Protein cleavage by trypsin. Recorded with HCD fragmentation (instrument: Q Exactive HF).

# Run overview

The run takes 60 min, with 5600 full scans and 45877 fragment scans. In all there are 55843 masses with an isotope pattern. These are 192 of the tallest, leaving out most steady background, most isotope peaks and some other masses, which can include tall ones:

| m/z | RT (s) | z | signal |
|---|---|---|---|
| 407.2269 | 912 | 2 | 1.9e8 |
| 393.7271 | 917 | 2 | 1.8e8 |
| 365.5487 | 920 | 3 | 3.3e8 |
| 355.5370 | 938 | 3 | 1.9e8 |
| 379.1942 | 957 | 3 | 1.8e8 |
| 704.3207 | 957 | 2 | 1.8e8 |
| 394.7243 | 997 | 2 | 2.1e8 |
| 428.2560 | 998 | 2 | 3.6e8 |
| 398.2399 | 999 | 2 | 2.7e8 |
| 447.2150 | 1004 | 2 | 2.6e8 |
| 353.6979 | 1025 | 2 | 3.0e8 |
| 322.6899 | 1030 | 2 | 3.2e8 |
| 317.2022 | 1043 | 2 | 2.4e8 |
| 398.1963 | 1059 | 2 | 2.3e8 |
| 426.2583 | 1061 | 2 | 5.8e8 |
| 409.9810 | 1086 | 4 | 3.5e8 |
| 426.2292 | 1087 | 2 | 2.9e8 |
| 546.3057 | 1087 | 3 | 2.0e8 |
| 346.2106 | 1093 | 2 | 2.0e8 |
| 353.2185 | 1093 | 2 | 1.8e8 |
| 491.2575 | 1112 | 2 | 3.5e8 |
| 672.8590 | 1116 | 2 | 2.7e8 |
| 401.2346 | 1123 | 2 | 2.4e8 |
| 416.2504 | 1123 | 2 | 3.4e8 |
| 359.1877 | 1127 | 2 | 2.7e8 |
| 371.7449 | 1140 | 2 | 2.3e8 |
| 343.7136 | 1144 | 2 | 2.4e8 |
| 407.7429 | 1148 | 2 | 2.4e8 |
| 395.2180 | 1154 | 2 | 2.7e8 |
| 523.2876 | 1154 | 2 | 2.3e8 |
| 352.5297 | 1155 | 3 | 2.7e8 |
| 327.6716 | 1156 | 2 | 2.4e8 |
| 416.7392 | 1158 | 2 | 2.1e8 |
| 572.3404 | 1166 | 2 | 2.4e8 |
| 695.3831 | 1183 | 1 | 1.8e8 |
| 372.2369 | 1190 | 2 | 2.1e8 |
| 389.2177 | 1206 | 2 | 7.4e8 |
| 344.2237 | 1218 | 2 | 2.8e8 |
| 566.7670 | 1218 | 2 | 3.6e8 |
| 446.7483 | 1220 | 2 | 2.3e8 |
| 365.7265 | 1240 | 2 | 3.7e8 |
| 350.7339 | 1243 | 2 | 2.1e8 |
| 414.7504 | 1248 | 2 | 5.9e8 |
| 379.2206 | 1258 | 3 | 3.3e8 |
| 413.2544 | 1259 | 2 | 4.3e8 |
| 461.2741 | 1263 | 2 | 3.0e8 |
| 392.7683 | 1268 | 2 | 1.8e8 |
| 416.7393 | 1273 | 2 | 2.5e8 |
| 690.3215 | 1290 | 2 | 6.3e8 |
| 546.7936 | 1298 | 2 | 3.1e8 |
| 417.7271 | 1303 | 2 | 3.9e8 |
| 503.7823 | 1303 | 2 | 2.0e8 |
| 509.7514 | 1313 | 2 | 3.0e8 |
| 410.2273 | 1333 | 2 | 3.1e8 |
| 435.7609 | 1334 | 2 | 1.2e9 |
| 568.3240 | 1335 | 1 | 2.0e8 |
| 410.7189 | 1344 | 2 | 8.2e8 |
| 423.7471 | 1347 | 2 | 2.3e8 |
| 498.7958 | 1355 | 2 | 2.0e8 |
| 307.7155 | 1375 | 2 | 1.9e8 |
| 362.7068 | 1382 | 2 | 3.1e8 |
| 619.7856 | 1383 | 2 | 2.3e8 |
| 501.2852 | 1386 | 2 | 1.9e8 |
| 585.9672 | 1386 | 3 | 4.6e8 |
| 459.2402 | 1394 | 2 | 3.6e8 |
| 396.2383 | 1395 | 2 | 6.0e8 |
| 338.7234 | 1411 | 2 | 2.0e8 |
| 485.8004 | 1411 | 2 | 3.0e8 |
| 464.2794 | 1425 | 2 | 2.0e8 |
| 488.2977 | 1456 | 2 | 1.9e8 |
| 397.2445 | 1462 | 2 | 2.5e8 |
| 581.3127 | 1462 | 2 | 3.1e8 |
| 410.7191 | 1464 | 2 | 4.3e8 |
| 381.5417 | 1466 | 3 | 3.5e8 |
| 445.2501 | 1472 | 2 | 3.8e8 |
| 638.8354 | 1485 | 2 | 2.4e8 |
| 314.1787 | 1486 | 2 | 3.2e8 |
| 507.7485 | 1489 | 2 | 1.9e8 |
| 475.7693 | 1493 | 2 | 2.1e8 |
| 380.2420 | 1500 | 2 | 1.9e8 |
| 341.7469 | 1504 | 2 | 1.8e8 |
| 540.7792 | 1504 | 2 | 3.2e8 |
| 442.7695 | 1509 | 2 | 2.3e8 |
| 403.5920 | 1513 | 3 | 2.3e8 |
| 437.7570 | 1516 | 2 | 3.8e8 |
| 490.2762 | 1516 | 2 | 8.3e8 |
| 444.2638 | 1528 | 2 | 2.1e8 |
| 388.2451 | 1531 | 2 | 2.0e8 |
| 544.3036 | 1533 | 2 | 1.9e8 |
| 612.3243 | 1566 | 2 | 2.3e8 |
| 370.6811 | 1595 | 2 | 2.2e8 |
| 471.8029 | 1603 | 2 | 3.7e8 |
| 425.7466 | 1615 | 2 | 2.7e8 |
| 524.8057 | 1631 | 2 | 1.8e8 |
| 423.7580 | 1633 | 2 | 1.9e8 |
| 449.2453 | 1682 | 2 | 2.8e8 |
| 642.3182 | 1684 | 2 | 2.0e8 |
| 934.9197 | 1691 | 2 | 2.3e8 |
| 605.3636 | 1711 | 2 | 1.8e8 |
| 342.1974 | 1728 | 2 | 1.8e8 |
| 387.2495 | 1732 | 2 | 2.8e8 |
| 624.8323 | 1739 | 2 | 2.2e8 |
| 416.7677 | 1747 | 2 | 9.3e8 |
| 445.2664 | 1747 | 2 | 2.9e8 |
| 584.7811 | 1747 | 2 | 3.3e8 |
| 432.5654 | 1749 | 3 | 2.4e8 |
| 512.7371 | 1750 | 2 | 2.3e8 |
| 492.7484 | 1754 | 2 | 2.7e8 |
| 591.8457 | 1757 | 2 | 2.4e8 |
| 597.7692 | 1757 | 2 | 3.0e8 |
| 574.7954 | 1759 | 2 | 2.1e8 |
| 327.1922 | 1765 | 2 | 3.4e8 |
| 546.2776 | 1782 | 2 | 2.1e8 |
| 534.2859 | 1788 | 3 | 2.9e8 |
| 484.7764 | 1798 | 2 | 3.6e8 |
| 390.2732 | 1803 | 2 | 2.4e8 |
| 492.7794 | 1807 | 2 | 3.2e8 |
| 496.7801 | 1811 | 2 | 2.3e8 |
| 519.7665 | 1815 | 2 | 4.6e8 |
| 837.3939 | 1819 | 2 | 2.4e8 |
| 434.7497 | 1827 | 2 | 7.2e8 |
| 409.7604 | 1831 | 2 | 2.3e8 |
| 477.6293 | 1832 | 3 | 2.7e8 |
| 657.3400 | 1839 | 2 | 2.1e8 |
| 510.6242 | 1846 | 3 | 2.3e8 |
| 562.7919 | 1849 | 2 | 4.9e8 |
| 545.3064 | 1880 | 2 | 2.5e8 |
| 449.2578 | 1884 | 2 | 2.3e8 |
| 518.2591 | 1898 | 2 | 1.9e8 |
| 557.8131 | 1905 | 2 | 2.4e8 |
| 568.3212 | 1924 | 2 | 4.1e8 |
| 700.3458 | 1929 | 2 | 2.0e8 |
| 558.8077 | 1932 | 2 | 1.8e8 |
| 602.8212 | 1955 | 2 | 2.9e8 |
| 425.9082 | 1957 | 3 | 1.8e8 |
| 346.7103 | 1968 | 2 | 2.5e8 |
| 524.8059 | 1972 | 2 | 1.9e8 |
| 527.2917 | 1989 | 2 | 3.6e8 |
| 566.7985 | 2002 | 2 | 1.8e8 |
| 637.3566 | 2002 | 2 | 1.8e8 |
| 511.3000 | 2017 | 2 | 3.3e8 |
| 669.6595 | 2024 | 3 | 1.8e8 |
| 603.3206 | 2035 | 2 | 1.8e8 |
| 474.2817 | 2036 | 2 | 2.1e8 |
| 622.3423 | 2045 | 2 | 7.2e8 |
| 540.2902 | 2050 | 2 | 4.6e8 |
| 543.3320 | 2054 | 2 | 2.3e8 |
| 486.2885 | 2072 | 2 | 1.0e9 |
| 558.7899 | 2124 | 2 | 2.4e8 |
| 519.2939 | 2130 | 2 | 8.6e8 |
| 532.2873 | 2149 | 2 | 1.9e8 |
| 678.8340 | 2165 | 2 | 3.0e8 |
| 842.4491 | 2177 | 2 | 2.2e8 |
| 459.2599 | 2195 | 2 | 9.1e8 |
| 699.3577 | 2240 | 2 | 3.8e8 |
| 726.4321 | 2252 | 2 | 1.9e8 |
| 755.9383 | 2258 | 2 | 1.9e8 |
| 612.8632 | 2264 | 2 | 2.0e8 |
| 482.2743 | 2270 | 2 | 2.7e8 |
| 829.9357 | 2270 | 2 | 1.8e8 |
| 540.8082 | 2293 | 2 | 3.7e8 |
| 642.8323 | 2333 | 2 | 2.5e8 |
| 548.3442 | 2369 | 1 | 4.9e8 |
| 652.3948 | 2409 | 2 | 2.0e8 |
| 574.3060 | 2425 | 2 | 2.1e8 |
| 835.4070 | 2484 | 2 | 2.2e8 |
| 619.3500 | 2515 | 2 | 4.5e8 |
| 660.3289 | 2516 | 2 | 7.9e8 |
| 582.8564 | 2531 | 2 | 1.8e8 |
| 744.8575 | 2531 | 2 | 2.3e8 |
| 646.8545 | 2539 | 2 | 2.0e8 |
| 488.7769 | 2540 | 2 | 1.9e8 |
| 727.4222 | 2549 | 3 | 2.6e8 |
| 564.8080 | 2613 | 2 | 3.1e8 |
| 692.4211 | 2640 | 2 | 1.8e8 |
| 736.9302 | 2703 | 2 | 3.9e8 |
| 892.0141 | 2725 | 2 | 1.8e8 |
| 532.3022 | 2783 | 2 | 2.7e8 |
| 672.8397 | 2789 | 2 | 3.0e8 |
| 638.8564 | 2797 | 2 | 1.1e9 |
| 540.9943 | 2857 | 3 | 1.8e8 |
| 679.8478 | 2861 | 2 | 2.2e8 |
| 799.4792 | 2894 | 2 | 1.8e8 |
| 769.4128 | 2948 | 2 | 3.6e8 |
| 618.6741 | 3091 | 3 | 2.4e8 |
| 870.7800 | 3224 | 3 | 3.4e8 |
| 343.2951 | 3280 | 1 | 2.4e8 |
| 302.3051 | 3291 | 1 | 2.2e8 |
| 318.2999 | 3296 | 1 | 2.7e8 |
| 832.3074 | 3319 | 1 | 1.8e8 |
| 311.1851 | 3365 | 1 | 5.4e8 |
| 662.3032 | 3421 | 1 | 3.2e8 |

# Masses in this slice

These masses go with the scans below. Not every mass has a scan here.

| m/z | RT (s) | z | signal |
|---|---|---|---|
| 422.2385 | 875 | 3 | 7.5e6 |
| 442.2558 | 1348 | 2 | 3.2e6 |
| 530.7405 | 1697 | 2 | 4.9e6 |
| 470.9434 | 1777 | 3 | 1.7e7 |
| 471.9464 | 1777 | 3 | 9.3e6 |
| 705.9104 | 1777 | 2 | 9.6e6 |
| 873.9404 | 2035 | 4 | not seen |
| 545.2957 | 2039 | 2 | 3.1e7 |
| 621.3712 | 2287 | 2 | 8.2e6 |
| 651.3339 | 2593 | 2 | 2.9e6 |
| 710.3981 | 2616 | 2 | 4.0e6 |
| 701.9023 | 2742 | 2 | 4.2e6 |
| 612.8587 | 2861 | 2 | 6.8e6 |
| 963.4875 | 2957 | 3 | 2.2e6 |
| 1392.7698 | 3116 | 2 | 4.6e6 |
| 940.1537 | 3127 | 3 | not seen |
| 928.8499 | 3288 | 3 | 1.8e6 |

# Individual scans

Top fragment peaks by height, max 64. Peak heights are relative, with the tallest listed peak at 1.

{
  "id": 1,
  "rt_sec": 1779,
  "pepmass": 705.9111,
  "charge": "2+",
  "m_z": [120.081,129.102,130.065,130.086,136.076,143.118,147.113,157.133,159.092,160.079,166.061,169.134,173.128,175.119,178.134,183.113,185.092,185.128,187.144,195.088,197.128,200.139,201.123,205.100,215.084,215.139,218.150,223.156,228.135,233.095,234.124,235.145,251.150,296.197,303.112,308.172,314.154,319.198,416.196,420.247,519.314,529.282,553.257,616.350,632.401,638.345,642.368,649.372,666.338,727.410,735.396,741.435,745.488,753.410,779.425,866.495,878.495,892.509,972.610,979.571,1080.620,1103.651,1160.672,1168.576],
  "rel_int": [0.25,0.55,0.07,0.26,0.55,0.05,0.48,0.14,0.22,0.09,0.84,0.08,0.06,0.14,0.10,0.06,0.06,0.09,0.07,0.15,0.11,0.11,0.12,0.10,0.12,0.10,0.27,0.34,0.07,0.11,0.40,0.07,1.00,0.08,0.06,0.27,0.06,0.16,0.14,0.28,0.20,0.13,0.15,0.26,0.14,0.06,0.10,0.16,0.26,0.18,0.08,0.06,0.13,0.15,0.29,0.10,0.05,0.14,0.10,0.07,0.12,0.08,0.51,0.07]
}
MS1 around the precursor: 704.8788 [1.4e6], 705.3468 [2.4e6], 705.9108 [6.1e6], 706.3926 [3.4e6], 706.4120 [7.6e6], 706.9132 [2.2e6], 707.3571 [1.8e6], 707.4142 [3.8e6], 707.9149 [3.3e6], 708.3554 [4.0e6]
Matched peaks:
- 129.10: y1-H2O
- 130.09: y1-NH3
- 147.11: y1
- 195.09: int(HG)
- 200.14: y2-H2O
- 201.12: y2-NH3
- 218.15: y2
- 223.16: a2
- 228.14: int(NI)
- 251.15: b2
- 303.11: int(GMN)
- 308.17: b3
- 319.20: y3
- 416.20: int(GMNI)
- 420.25: y4
- 519.31: y5
- 553.26: b5
- 632.40: y6
- 638.35: a6
- 649.37: y12(2+)
- 666.34: b6
- 745.49: y7
- 779.43: b7
- 892.51: b8
- 972.61: y9
- 1103.65: y10
- 1160.67: y11
Candidate: IHGMNIIIVTTAK
Match probability: 99%

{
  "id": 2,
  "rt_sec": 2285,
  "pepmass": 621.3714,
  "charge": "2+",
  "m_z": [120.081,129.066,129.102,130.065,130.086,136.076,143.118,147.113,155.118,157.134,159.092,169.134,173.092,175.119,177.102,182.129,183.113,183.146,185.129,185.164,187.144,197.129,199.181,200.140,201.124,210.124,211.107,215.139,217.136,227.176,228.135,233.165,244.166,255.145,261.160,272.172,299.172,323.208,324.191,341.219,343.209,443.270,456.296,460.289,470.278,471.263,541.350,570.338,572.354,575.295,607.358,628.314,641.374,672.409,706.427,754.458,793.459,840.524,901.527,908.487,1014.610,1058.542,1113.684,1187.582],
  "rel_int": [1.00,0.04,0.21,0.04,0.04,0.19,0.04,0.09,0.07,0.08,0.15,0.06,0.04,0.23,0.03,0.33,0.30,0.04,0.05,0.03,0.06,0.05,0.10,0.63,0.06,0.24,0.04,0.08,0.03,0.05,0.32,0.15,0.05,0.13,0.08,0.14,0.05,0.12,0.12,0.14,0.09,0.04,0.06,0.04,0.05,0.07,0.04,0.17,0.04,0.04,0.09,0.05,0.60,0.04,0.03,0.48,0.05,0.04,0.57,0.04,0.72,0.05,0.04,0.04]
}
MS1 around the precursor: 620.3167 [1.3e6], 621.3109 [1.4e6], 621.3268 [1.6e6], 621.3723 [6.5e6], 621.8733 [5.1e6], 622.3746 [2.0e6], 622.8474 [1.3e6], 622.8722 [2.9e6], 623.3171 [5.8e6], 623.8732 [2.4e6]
Matched peaks:
- 120.08: F immonium
- 157.13: int(IA-CO)
- 175.12: y1
- 185.13: int(IA)
- 200.14: a2
- 210.12: b2-H2O
- 211.11: b2-NH3
- 228.14: b2
- 233.17: int(LF-CO)
- 255.15: y2-NH3
- 261.16: int(LF)
- 272.17: y2
- 299.17: int(IAN)
- 323.21: b3-H2O
- 324.19: b3-NH3
- 341.22: b3
- 343.21: y3
- 456.30: y4
- 470.28: b4-H2O
- 471.26: b4-NH3
- 570.34: y5
- 641.37: y6
- 672.41: b6
- 754.46: y7
- 901.53: y8
- 1014.61: y9
- 1113.68: y10
Candidate: QVLFIANLAPR
Match probability: 99%

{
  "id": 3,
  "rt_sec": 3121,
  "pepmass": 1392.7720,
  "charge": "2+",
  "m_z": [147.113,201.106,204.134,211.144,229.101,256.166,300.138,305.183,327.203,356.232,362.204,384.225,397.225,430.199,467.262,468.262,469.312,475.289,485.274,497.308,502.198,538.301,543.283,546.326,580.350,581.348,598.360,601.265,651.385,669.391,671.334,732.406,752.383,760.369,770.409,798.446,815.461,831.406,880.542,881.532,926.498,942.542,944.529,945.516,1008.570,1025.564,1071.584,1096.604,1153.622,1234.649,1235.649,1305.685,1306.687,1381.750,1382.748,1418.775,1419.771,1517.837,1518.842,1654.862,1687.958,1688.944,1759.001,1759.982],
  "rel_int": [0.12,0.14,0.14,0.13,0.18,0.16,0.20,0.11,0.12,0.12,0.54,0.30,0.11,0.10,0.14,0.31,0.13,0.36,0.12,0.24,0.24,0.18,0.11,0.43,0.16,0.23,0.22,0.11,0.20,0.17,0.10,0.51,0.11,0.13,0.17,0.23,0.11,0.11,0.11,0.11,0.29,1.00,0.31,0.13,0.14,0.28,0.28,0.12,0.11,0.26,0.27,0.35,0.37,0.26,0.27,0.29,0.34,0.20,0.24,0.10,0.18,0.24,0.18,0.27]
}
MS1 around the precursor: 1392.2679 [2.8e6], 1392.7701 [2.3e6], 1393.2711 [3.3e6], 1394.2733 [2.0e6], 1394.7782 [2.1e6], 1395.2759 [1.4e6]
Matched peaks:
- 147.11: y1
- 204.13: y2
- 211.14: int(PI)
- 256.17: b3
- 305.18: y3
- 327.20: b4
- 356.23: a5
- 362.20: y4
- 384.23: b5
- 397.23: int(PIW)
- 468.26: int(PIWA)
- 469.31: a6
- 475.29: y5
- 497.31: b6
- 546.33: y6
- 580.35: b7-H2O
- 581.35: int(PIWAI)
- 598.36: b7
- 651.39: b8-H2O
- 669.39: b8
- 732.41: y7
- 798.45: b9
- 926.50: b10
- 942.54: y9
- 1025.56: b11
- 1071.58: y10
- 1096.60: b12
- 1153.62: b13
- 1234.65: y11
- 1235.65: y11+i
- 1305.69: y12
- 1306.69: y12+i
- 1418.78: y13
- 1419.77: y13+i
- 1517.84: y14
- 1518.84: y14+i
- 1687.96: y16
- 1759.00: y17
Candidate: AALAGLTAEQVAGLVIAYEPIWAIGTGK selected as M+1
Match probability: 99%

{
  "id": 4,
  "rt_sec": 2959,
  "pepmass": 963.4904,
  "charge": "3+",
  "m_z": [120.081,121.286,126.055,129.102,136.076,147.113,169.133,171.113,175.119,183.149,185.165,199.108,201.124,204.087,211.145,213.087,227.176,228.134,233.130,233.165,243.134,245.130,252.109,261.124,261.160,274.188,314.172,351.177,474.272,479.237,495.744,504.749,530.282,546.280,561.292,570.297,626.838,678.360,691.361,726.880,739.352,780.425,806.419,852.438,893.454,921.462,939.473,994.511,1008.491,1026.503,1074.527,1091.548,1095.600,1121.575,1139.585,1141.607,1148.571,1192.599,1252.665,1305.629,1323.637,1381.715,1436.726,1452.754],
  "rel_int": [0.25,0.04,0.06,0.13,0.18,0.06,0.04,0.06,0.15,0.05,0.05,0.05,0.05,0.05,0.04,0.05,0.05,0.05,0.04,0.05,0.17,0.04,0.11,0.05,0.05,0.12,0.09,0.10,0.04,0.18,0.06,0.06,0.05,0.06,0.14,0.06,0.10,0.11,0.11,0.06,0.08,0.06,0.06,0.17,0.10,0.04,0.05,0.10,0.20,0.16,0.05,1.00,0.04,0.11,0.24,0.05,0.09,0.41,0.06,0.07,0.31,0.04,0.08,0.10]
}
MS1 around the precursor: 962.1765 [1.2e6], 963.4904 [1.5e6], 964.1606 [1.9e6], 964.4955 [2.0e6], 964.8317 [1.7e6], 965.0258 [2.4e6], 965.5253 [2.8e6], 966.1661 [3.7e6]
Matched peaks:
- 120.08: F immonium
- 136.08: Y immonium
- 171.11: int(TP-CO)
- 175.12: y1
- 199.11: int(TP)
- 201.12: int(IS)
- 227.18: int(IL)
- 228.13: int(VQ)
- 233.13: int(PY-CO)
- 243.13: int(LE)
- 245.13: int(LM)
- 252.11: b2
- 261.12: int(PY)
- 274.19: y2
- 314.17: int(LEA)
- 351.18: b3
- 474.27: y4
- 479.24: b4
- 504.75: b9-H2O(2+)
- 546.28: y10(2+)
- 561.29: b10-H2O(2+)
- 570.30: b10(2+)
- 626.84: b11(2+)
- 678.36: y6
- 691.36: b12(2+)
- 726.88: b13(2+)
- 739.35: b6
- 806.42: y7
- 852.44: b7
- 893.45: y8
- 921.46: b8-H2O
- 939.47: b8
- 994.51: y9
- 1008.49: b9-H2O
- 1026.50: b9
- 1074.53: y10-NH3
- 1091.55: y10
- 1121.58: b10-H2O
- 1139.59: b10
- 1148.57: y21-NH3(2+)
- 1192.60: y11
- 1252.67: b11
- 1305.63: y12-H2O
- 1323.64: y12
- 1381.72: b12
- 1436.73: y13
- 1452.75: b13
Candidate: NHVQPYISSILEALMTPTSQGFAEVR
Match probability: 99%

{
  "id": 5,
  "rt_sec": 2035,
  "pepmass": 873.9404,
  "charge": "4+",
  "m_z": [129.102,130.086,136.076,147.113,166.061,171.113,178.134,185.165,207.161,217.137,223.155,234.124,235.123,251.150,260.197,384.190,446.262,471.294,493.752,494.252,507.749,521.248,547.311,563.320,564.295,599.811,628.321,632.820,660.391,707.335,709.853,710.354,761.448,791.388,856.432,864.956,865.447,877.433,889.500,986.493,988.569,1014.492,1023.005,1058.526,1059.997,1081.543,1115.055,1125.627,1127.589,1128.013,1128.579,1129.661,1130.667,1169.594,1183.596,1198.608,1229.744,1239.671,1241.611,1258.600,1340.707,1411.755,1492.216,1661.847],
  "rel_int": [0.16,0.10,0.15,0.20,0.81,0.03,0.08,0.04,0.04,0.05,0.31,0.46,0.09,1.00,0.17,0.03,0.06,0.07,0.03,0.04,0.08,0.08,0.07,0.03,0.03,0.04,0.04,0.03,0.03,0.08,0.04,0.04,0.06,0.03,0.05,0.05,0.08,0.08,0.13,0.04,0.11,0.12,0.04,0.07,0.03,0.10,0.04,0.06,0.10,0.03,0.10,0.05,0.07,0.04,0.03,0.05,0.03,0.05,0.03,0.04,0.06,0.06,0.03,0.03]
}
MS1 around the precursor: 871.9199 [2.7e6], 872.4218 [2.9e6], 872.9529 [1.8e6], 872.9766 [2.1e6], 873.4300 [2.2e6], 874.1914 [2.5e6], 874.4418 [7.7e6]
Matched peaks:
- 129.10: y1-H2O
- 130.09: y1-NH3
- 136.08: Y immonium
- 147.11: y1
- 171.11: int(GL)
- 223.16: a2
- 251.15: b2
- 260.20: y2
- 384.19: int(PTGQ)
- 446.26: y4
- 494.25: int(HWGL)
- 507.75: b9(2+)
- 521.25: int(PTGQH)
- 547.31: y5
- 563.32: y10(2+)
- 564.30: b10(2+)
- 632.82: b11(2+)
- 660.39: y6
- 761.45: y7
- 889.50: y8
- 986.49: a9
- 988.57: y9
- 1014.49: b9
- 1023.01: y18(2+)
- 1058.53: y19(2+)
- 1081.54: y29(3+)
- 1115.06: y20(2+)
- 1125.63: y10
- 1183.60: y21(2+)
- 1239.67: y11
- 1340.71: y12
- 1411.76: y13
- 1661.85: y15
Candidate: IHPTGQHWGLHIAGYYSYATNHVQTLTGEIK
Match probability: 99%

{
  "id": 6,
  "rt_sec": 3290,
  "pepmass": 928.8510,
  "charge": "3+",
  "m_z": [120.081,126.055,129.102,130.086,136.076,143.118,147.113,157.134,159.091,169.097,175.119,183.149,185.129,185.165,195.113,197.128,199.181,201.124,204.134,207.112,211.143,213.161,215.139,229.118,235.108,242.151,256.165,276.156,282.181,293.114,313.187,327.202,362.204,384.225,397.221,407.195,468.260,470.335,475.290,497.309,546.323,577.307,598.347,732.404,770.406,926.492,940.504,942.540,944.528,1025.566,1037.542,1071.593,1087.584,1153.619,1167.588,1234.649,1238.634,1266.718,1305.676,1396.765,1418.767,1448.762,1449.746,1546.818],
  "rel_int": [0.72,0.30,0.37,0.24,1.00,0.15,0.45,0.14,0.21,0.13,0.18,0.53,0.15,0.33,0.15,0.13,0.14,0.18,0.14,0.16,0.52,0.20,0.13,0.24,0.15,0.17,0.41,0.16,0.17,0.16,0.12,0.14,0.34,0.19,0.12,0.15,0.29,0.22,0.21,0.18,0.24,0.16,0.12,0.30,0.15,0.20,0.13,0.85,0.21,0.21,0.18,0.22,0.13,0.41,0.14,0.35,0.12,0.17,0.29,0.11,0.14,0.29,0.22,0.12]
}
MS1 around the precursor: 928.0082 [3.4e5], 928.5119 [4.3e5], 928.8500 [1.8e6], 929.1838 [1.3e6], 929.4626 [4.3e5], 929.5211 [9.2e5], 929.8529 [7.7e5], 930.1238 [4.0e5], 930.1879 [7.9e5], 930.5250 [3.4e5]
Matched peaks:
- 129.10: y1-H2O
- 130.09: y1-NH3
- 136.08: Y immonium
- 147.11: y1
- 157.13: int(AL-CO)
- 159.09: W immonium
- 183.15: int(PI-CO)
- 185.13: int(AL)
- 185.17: int(LV-CO)
- 197.13: int(LT-H2O)
- 204.13: y2
- 207.11: int(AY-CO)
- 211.14: int(PI)
- 213.16: int(LV)
- 215.14: int(LT)
- 235.11: int(AY)
- 242.15: int(LAG)
- 256.17: b3
- 293.11: int(YE)
- 313.19: int(ALAG)
- 327.20: b4
- 362.20: y4
- 384.23: b5
- 397.22: int(PIW)
- 468.26: int(PIWA)
- 475.29: y5
- 497.31: b6
- 546.32: y6
- 732.40: y7
- 926.49: b10
- 942.54: y9
- 1025.57: b11
- 1071.59: y10
- 1153.62: b13
- 1234.65: y11
- 1266.72: b14
- 1305.68: y12
- 1418.77: y13
Candidate: AALAGLTAEQVAGLVIAYEPIWAIGTGK selected as M+1
Match probability: 99%

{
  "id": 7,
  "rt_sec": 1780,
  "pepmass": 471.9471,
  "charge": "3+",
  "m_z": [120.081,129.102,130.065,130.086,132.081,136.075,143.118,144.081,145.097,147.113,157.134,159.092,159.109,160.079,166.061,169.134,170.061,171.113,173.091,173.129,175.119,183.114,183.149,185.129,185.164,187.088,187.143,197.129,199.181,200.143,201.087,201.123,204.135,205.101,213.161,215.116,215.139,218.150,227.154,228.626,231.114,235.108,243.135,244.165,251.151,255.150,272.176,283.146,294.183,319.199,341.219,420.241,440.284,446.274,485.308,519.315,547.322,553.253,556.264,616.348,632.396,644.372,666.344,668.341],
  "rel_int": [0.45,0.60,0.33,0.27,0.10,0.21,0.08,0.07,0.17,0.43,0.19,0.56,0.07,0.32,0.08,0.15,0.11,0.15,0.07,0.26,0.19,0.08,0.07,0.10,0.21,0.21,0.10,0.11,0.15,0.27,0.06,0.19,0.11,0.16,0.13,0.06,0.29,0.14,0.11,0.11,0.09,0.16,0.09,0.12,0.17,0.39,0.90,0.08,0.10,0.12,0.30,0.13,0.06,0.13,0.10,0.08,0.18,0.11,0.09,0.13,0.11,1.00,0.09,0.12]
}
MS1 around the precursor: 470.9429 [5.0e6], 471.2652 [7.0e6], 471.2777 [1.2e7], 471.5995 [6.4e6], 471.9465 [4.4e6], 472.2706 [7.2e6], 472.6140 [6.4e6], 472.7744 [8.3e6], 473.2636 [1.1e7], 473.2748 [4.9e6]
Matched peaks:
- 129.10: y1-H2O
- 130.09: y1-NH3
- 147.11: y1
- 201.12: y2-NH3
- 218.15: y2
- 251.15: b2
- 319.20: y3
- 420.24: y4
- 519.32: y5
- 553.25: b5
- 632.40: y6
- 666.34: b6
Candidate: IHGMNIIIVTTAK selected as M+3
Match probability: 90%

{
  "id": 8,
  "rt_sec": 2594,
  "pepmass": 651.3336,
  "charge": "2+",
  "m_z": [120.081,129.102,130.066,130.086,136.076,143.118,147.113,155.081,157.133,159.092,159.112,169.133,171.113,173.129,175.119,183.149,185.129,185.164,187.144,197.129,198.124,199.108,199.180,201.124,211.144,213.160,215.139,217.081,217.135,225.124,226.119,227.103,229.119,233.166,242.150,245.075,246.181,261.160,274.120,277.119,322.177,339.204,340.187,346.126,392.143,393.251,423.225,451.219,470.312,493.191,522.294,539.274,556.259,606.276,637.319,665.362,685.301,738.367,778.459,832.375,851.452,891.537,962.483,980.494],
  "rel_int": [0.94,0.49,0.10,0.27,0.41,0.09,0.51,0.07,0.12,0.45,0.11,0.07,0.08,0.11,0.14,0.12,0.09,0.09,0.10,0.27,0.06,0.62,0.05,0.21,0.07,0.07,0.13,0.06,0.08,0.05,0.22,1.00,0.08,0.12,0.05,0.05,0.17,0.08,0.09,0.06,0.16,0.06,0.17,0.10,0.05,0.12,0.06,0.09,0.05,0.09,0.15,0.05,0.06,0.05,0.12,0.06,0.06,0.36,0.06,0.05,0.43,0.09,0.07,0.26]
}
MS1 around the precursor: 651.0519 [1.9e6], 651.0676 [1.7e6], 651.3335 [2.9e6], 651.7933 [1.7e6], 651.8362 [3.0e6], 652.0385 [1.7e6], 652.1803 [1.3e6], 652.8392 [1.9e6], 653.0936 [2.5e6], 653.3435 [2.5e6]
Matched peaks:
- 120.08: F immonium
- 129.10: y1-H2O
- 130.09: y1-NH3
- 147.11: y1
- 197.13: a2
- 225.12: b2
- 246.18: y2
- 322.18: b3
- 340.19: int(LPE)
- 346.13: int(TDE)
- 392.14: int(DEF)
- 393.25: y3
- 423.23: a4
- 451.22: b4
- 493.19: int(TDEF)
- 522.29: y4
- 539.27: y9(2+)
- 556.26: int(PELTD)
- 637.32: y5
- 685.30: int(PELTDE)
- 738.37: y6
- 851.45: y7
- 962.48: y8-H2O
- 980.49: y8
Candidate: (pyro)-QLPELTDEFVK
Match probability: 99%

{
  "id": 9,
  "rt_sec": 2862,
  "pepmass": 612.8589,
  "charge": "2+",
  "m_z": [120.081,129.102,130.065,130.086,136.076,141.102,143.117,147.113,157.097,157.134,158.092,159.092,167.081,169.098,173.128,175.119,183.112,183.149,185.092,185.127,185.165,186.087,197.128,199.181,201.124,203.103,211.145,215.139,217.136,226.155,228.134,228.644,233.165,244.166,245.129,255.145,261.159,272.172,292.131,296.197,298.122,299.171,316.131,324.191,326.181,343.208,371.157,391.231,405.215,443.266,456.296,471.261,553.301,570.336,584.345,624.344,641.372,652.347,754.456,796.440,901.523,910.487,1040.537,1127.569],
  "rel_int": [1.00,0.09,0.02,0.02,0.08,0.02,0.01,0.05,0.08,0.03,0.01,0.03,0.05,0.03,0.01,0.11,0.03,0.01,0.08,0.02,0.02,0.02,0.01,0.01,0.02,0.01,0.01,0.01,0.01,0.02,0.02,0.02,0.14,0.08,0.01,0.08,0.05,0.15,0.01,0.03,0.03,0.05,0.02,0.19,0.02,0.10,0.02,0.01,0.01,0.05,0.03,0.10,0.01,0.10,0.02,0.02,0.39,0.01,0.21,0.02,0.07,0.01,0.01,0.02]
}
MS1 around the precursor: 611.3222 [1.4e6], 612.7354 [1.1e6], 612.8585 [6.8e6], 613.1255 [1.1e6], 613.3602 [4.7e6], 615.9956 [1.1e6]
Relative to scan 2, the neutral mass is about 17.03 Da lighter. Shared peaks include that scan's y1, y2, y3, y4, y5, y6, y7 and y8. Shifted by that mass: that scan's b3 to 324.19.
Matched peaks:
- 120.08: F immonium
- 141.10: int(AP-CO)
- 157.13: int(IA-CO)
- 158.09: y1-NH3
- 169.10: int(AP)
- 175.12: y1
- 183.11: a2
- 185.13: int(IA)
- 186.09: int(AN)
- 228.13: int(NL)
- 233.17: int(LF-CO)
- 255.15: y2-NH3
- 261.16: int(LF)
- 272.17: y2
- 296.20: a3
- 299.17: int(IAN)
- 324.19: b3
- 326.18: y3-NH3
- 343.21: y3
- 443.27: a4
- 456.30: y4
- 471.26: b4
- 570.34: y5
- 584.35: b5
- 624.34: y6-NH3
- 641.37: y6
- 754.46: y7
- 901.52: y8
Candidate: (pyro)-QVLFIANLAPR
Match probability: 99%

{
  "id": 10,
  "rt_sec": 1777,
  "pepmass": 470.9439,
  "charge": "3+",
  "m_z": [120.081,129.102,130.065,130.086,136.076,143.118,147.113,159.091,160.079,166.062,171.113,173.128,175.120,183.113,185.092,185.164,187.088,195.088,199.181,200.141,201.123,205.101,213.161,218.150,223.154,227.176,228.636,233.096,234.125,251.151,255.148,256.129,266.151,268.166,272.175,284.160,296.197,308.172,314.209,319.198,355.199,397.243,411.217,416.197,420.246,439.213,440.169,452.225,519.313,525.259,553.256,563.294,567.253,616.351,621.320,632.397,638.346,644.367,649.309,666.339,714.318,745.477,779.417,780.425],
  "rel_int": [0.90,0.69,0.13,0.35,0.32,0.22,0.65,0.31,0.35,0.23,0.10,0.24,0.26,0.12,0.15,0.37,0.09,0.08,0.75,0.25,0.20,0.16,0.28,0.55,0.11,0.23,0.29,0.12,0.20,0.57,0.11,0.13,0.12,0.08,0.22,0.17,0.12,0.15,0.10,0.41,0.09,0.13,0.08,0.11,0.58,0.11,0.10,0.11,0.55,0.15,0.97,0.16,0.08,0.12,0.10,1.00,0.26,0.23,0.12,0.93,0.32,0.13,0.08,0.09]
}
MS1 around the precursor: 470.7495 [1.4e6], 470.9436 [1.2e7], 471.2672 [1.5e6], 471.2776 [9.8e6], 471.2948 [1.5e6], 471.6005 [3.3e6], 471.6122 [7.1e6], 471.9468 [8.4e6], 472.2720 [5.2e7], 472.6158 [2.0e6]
The same neutral mass as scan 1, at another charge and at about the same time. Shared peaks include that scan's b7, y1, y2, y3, y4, y5, y6 and y7.
Matched peaks:
- 129.10: y1-H2O
- 130.09: y1-NH3
- 147.11: y1
- 185.16: int(IV-CO)
- 195.09: int(HG)
- 199.18: int(II-CO)
- 200.14: y2-H2O
- 201.12: y2-NH3
- 213.16: int(IV)
- 218.15: y2
- 223.15: a2
- 227.18: int(II)
- 251.15: b2
- 296.20: int(IVT-H2O)
- 308.17: b3
- 314.21: int(IVT)
- 319.20: y3
- 411.22: a4
- 416.20: int(GMNI)
- 420.25: y4
- 439.21: b4
- 440.17: int(HGMN)
- 519.31: y5
- 525.26: a5
- 553.26: b5
- 632.40: y6
- 638.35: a6
- 649.31: b6-NH3
- 666.34: b6
- 745.48: y7
- 779.42: b7
Candidate: IHGMNIIIVTTAK
Match probability: 99%

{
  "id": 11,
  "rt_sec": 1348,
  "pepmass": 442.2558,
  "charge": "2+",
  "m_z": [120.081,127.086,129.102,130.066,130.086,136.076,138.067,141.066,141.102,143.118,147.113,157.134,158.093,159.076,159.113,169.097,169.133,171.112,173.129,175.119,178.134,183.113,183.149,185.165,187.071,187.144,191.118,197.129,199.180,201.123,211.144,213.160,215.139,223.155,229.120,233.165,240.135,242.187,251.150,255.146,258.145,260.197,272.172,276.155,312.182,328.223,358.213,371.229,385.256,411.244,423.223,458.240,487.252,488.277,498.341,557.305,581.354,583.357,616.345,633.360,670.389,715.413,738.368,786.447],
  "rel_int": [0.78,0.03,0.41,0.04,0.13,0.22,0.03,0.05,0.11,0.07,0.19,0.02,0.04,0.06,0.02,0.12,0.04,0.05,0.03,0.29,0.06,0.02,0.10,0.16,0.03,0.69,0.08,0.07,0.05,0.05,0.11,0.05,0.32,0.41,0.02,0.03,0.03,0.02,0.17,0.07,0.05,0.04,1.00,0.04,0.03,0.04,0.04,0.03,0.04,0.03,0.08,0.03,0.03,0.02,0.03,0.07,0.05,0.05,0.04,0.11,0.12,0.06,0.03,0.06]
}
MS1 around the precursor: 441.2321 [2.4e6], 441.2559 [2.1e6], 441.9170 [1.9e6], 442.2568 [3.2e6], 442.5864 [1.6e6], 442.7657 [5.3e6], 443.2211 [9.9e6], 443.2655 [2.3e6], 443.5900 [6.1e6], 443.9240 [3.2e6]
Matched peaks:
- 120.08: F immonium
- 129.10: y1-H2O
- 130.09: y1-NH3
- 147.11: y1
- 223.16: a2
- 251.15: b2
- 258.15: y2-H2O
- 276.16: y2
- 358.21: int(PLF)
- 423.22: y3
- 487.25: int(PLFE)
- 633.36: y5
Candidate: HLPLFEK
Match probability: 50%
Alternatives: HIPIFEK (prob. 50%)

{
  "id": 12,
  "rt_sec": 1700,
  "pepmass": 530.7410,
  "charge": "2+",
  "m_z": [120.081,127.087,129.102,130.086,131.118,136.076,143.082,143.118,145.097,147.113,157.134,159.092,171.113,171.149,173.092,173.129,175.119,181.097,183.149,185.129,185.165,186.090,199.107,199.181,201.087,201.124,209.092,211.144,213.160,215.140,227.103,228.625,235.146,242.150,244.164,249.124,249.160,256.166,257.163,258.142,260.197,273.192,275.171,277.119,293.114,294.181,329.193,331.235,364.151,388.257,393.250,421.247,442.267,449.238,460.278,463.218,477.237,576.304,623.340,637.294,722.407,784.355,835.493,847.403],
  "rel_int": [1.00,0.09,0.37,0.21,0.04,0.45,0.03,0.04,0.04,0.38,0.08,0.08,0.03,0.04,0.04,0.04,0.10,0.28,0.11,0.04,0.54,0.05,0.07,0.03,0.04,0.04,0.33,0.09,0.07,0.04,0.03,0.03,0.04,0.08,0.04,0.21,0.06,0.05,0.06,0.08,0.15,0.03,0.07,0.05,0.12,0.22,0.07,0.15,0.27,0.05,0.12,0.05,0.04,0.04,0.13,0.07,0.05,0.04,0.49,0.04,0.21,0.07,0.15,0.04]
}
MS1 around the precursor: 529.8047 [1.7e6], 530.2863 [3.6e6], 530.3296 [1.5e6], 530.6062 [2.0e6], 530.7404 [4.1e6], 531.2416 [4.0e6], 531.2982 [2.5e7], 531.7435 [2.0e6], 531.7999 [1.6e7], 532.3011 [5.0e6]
Matched peaks:
- 120.08: F immonium
- 129.10: y1-H2O
- 130.09: y1-NH3
- 147.11: y1
- 249.12: a2
- 277.12: b2
- 294.18: y2
- 637.29: y5
- 784.36: y6
Candidate: FEFNNDFK
Match probability: 55%

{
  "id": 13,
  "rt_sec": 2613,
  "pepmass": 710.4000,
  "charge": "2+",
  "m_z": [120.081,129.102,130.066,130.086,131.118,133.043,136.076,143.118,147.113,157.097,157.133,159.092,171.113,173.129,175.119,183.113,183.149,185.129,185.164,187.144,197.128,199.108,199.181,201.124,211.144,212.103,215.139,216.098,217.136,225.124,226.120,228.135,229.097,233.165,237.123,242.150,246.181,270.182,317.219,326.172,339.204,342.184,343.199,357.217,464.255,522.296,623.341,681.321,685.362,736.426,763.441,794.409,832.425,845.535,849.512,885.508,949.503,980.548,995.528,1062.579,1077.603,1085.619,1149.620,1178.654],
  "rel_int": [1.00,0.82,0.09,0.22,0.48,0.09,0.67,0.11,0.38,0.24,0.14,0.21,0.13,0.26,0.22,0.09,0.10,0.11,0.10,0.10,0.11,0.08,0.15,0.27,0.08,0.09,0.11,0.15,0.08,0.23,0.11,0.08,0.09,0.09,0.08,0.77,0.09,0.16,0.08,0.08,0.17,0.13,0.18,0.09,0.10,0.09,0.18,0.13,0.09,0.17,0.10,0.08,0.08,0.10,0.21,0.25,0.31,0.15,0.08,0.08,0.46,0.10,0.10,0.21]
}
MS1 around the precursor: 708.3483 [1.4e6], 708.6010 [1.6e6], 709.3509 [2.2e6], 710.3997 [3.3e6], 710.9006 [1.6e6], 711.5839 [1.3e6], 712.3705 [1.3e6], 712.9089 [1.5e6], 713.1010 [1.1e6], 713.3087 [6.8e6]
Matched peaks:
- 129.10: a2
- 130.09: y1-NH3
- 147.11: y1
- 157.10: b2
- 270.18: b3
- 317.22: y3
- 339.20: b4-H2O
- 357.22: b4
- 464.26: y4
- 623.34: y12-NH3(2+)
- 763.44: y7
- 885.51: y9-CH4SO
- 949.50: y9
- 1062.58: y10
- 1085.62: y11-CH4SO
- 1149.62: y11
Candidate: GVLSLGESLVM(ox)GLK selected as M+1
Match probability: 99%

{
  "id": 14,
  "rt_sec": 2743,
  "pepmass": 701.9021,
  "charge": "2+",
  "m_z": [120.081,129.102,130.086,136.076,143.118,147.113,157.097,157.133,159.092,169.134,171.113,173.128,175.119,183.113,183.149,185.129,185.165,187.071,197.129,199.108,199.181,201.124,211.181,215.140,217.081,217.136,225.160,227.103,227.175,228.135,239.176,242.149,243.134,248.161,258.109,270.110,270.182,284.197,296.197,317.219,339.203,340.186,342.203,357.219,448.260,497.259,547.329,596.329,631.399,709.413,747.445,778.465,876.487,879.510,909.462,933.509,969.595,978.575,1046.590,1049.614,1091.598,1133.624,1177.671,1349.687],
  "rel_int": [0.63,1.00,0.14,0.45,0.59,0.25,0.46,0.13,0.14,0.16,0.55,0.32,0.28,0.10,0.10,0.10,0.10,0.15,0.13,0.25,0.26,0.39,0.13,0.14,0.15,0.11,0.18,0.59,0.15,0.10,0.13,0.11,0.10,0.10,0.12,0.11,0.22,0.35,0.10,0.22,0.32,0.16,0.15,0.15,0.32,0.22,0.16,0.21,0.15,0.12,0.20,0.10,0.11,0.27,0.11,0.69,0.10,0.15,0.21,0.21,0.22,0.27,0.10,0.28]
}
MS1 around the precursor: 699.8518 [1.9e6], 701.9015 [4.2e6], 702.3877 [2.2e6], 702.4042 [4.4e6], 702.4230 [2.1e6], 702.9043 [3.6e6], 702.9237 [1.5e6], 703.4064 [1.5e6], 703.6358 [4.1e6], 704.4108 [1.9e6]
Matched peaks:
- 129.10: a2
- 130.09: y1-NH3
- 147.11: y1
- 157.10: b2
- 270.18: b3
- 317.22: y3
- 339.20: b4-H2O
- 448.26: y4
- 547.33: y5
- 747.45: y7
- 876.49: y8
- 933.51: y9
- 1046.59: y10
- 1133.62: y11
Candidate: GVLSLGESLVMGLK
Match probability: 99%

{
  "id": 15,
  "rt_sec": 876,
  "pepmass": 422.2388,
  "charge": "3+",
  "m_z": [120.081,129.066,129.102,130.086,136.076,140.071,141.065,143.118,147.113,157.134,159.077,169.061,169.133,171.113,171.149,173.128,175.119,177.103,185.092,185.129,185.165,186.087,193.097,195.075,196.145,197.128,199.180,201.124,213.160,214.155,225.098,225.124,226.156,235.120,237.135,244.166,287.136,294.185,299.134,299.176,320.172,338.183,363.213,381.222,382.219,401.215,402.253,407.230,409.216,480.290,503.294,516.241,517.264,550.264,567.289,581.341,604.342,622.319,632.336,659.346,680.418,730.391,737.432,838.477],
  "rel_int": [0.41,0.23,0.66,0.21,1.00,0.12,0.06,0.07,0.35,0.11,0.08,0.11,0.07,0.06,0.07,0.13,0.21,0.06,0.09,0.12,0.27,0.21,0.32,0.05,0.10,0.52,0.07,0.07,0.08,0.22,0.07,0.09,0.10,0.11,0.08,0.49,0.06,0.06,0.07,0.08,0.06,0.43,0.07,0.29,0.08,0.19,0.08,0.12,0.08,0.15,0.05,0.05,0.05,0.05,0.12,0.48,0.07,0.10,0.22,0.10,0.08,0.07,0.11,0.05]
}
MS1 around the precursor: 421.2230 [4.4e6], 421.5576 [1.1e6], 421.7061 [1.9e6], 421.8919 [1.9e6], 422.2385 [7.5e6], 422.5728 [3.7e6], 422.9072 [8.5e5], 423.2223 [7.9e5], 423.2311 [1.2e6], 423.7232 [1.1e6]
Matched peaks:
- 129.10: y1-H2O
- 130.09: y1-NH3
- 147.11: y1
- 214.16: a2
- 225.12: b2-NH3
- 226.16: y2-H2O
- 244.17: y2
- 287.14: int(GQT)
- 299.18: b3
- 320.17: int(TVH-H2O)
- 338.18: int(TVH)
- 363.21: y3-H2O
- 381.22: y3
- 409.22: b4-H2O
- 480.29: y4
- 567.29: b6-H2O
- 581.34: y5
- 680.42: y6
- 737.43: y7
- 838.48: y8
Candidate: QIGQTGVTVHPK
Match probability: 99%

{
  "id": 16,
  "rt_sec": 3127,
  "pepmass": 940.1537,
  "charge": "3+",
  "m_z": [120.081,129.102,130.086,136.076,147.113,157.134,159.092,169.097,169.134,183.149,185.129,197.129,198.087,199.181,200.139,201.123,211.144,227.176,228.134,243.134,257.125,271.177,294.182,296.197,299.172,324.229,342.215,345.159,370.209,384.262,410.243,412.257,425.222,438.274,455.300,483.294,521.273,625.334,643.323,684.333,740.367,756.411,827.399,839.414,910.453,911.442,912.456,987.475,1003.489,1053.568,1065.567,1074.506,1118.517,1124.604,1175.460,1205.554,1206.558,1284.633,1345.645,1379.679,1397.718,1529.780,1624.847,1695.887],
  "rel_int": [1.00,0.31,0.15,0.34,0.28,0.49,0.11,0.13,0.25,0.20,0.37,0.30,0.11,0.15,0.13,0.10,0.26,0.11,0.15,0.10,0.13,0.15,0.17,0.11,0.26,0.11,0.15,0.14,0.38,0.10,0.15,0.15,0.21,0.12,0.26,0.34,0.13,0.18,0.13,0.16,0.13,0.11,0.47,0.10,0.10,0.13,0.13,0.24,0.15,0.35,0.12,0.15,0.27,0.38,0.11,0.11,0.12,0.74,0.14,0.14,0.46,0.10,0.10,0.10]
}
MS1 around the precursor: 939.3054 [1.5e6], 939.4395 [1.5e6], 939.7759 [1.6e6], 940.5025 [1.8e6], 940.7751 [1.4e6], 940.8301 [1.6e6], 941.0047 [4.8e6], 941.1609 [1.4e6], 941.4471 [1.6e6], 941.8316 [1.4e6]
Matched peaks:
- 120.08: F immonium
- 129.10: y1-H2O
- 130.09: y1-NH3
- 136.08: Y immonium
- 147.11: y1
- 159.09: W immonium
- 199.18: a2
- 227.18: b2
- 296.20: int(PVV)
- 410.24: b4-H2O
- 521.27: y4
- 684.33: y5
- 1003.49: y8
- 1065.57: b9
- 1118.52: y9
- 1345.65: y11
Candidate: LLNSLDFYVLPVVNIDGYVYSWTK
Match probability: 90%

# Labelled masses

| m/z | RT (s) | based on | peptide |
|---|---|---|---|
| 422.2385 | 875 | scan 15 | QIGQTGVTVHPK |
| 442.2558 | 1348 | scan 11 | HLPLFEK (I or L uncertain) |
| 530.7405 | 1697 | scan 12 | FEFNNDFK (uncertain) |
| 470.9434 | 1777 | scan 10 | IHGMNIIIVTTAK |
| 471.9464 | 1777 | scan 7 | IHGMNIIIVTTAK selected as M+3 |
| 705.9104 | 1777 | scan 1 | IHGMNIIIVTTAK |
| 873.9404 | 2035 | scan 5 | IHPTGQHWGLHIAGYYSYATNHVQTLTGEIK |
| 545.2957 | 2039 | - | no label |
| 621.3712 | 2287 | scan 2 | QVLFIANLAPR |
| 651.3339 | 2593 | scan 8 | (pyro)-QLPELTDEFVK |
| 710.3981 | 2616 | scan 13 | GVLSLGESLVM(ox)GLK selected as M+1 |
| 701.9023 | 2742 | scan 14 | GVLSLGESLVMGLK |
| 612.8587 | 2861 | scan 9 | (pyro)-QVLFIANLAPR |
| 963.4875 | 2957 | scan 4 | NHVQPYISSILEALMTPTSQGFAEVR |
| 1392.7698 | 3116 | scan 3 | AALAGLTAEQVAGLVIAYEPIWAIGTGK selected as M+1 |
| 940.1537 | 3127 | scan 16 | LLNSLDFYVLPVVNIDGYVYSWTK |
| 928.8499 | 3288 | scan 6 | AALAGLTAEQVAGLVIAYEPIWAIGTGK selected as M+1 |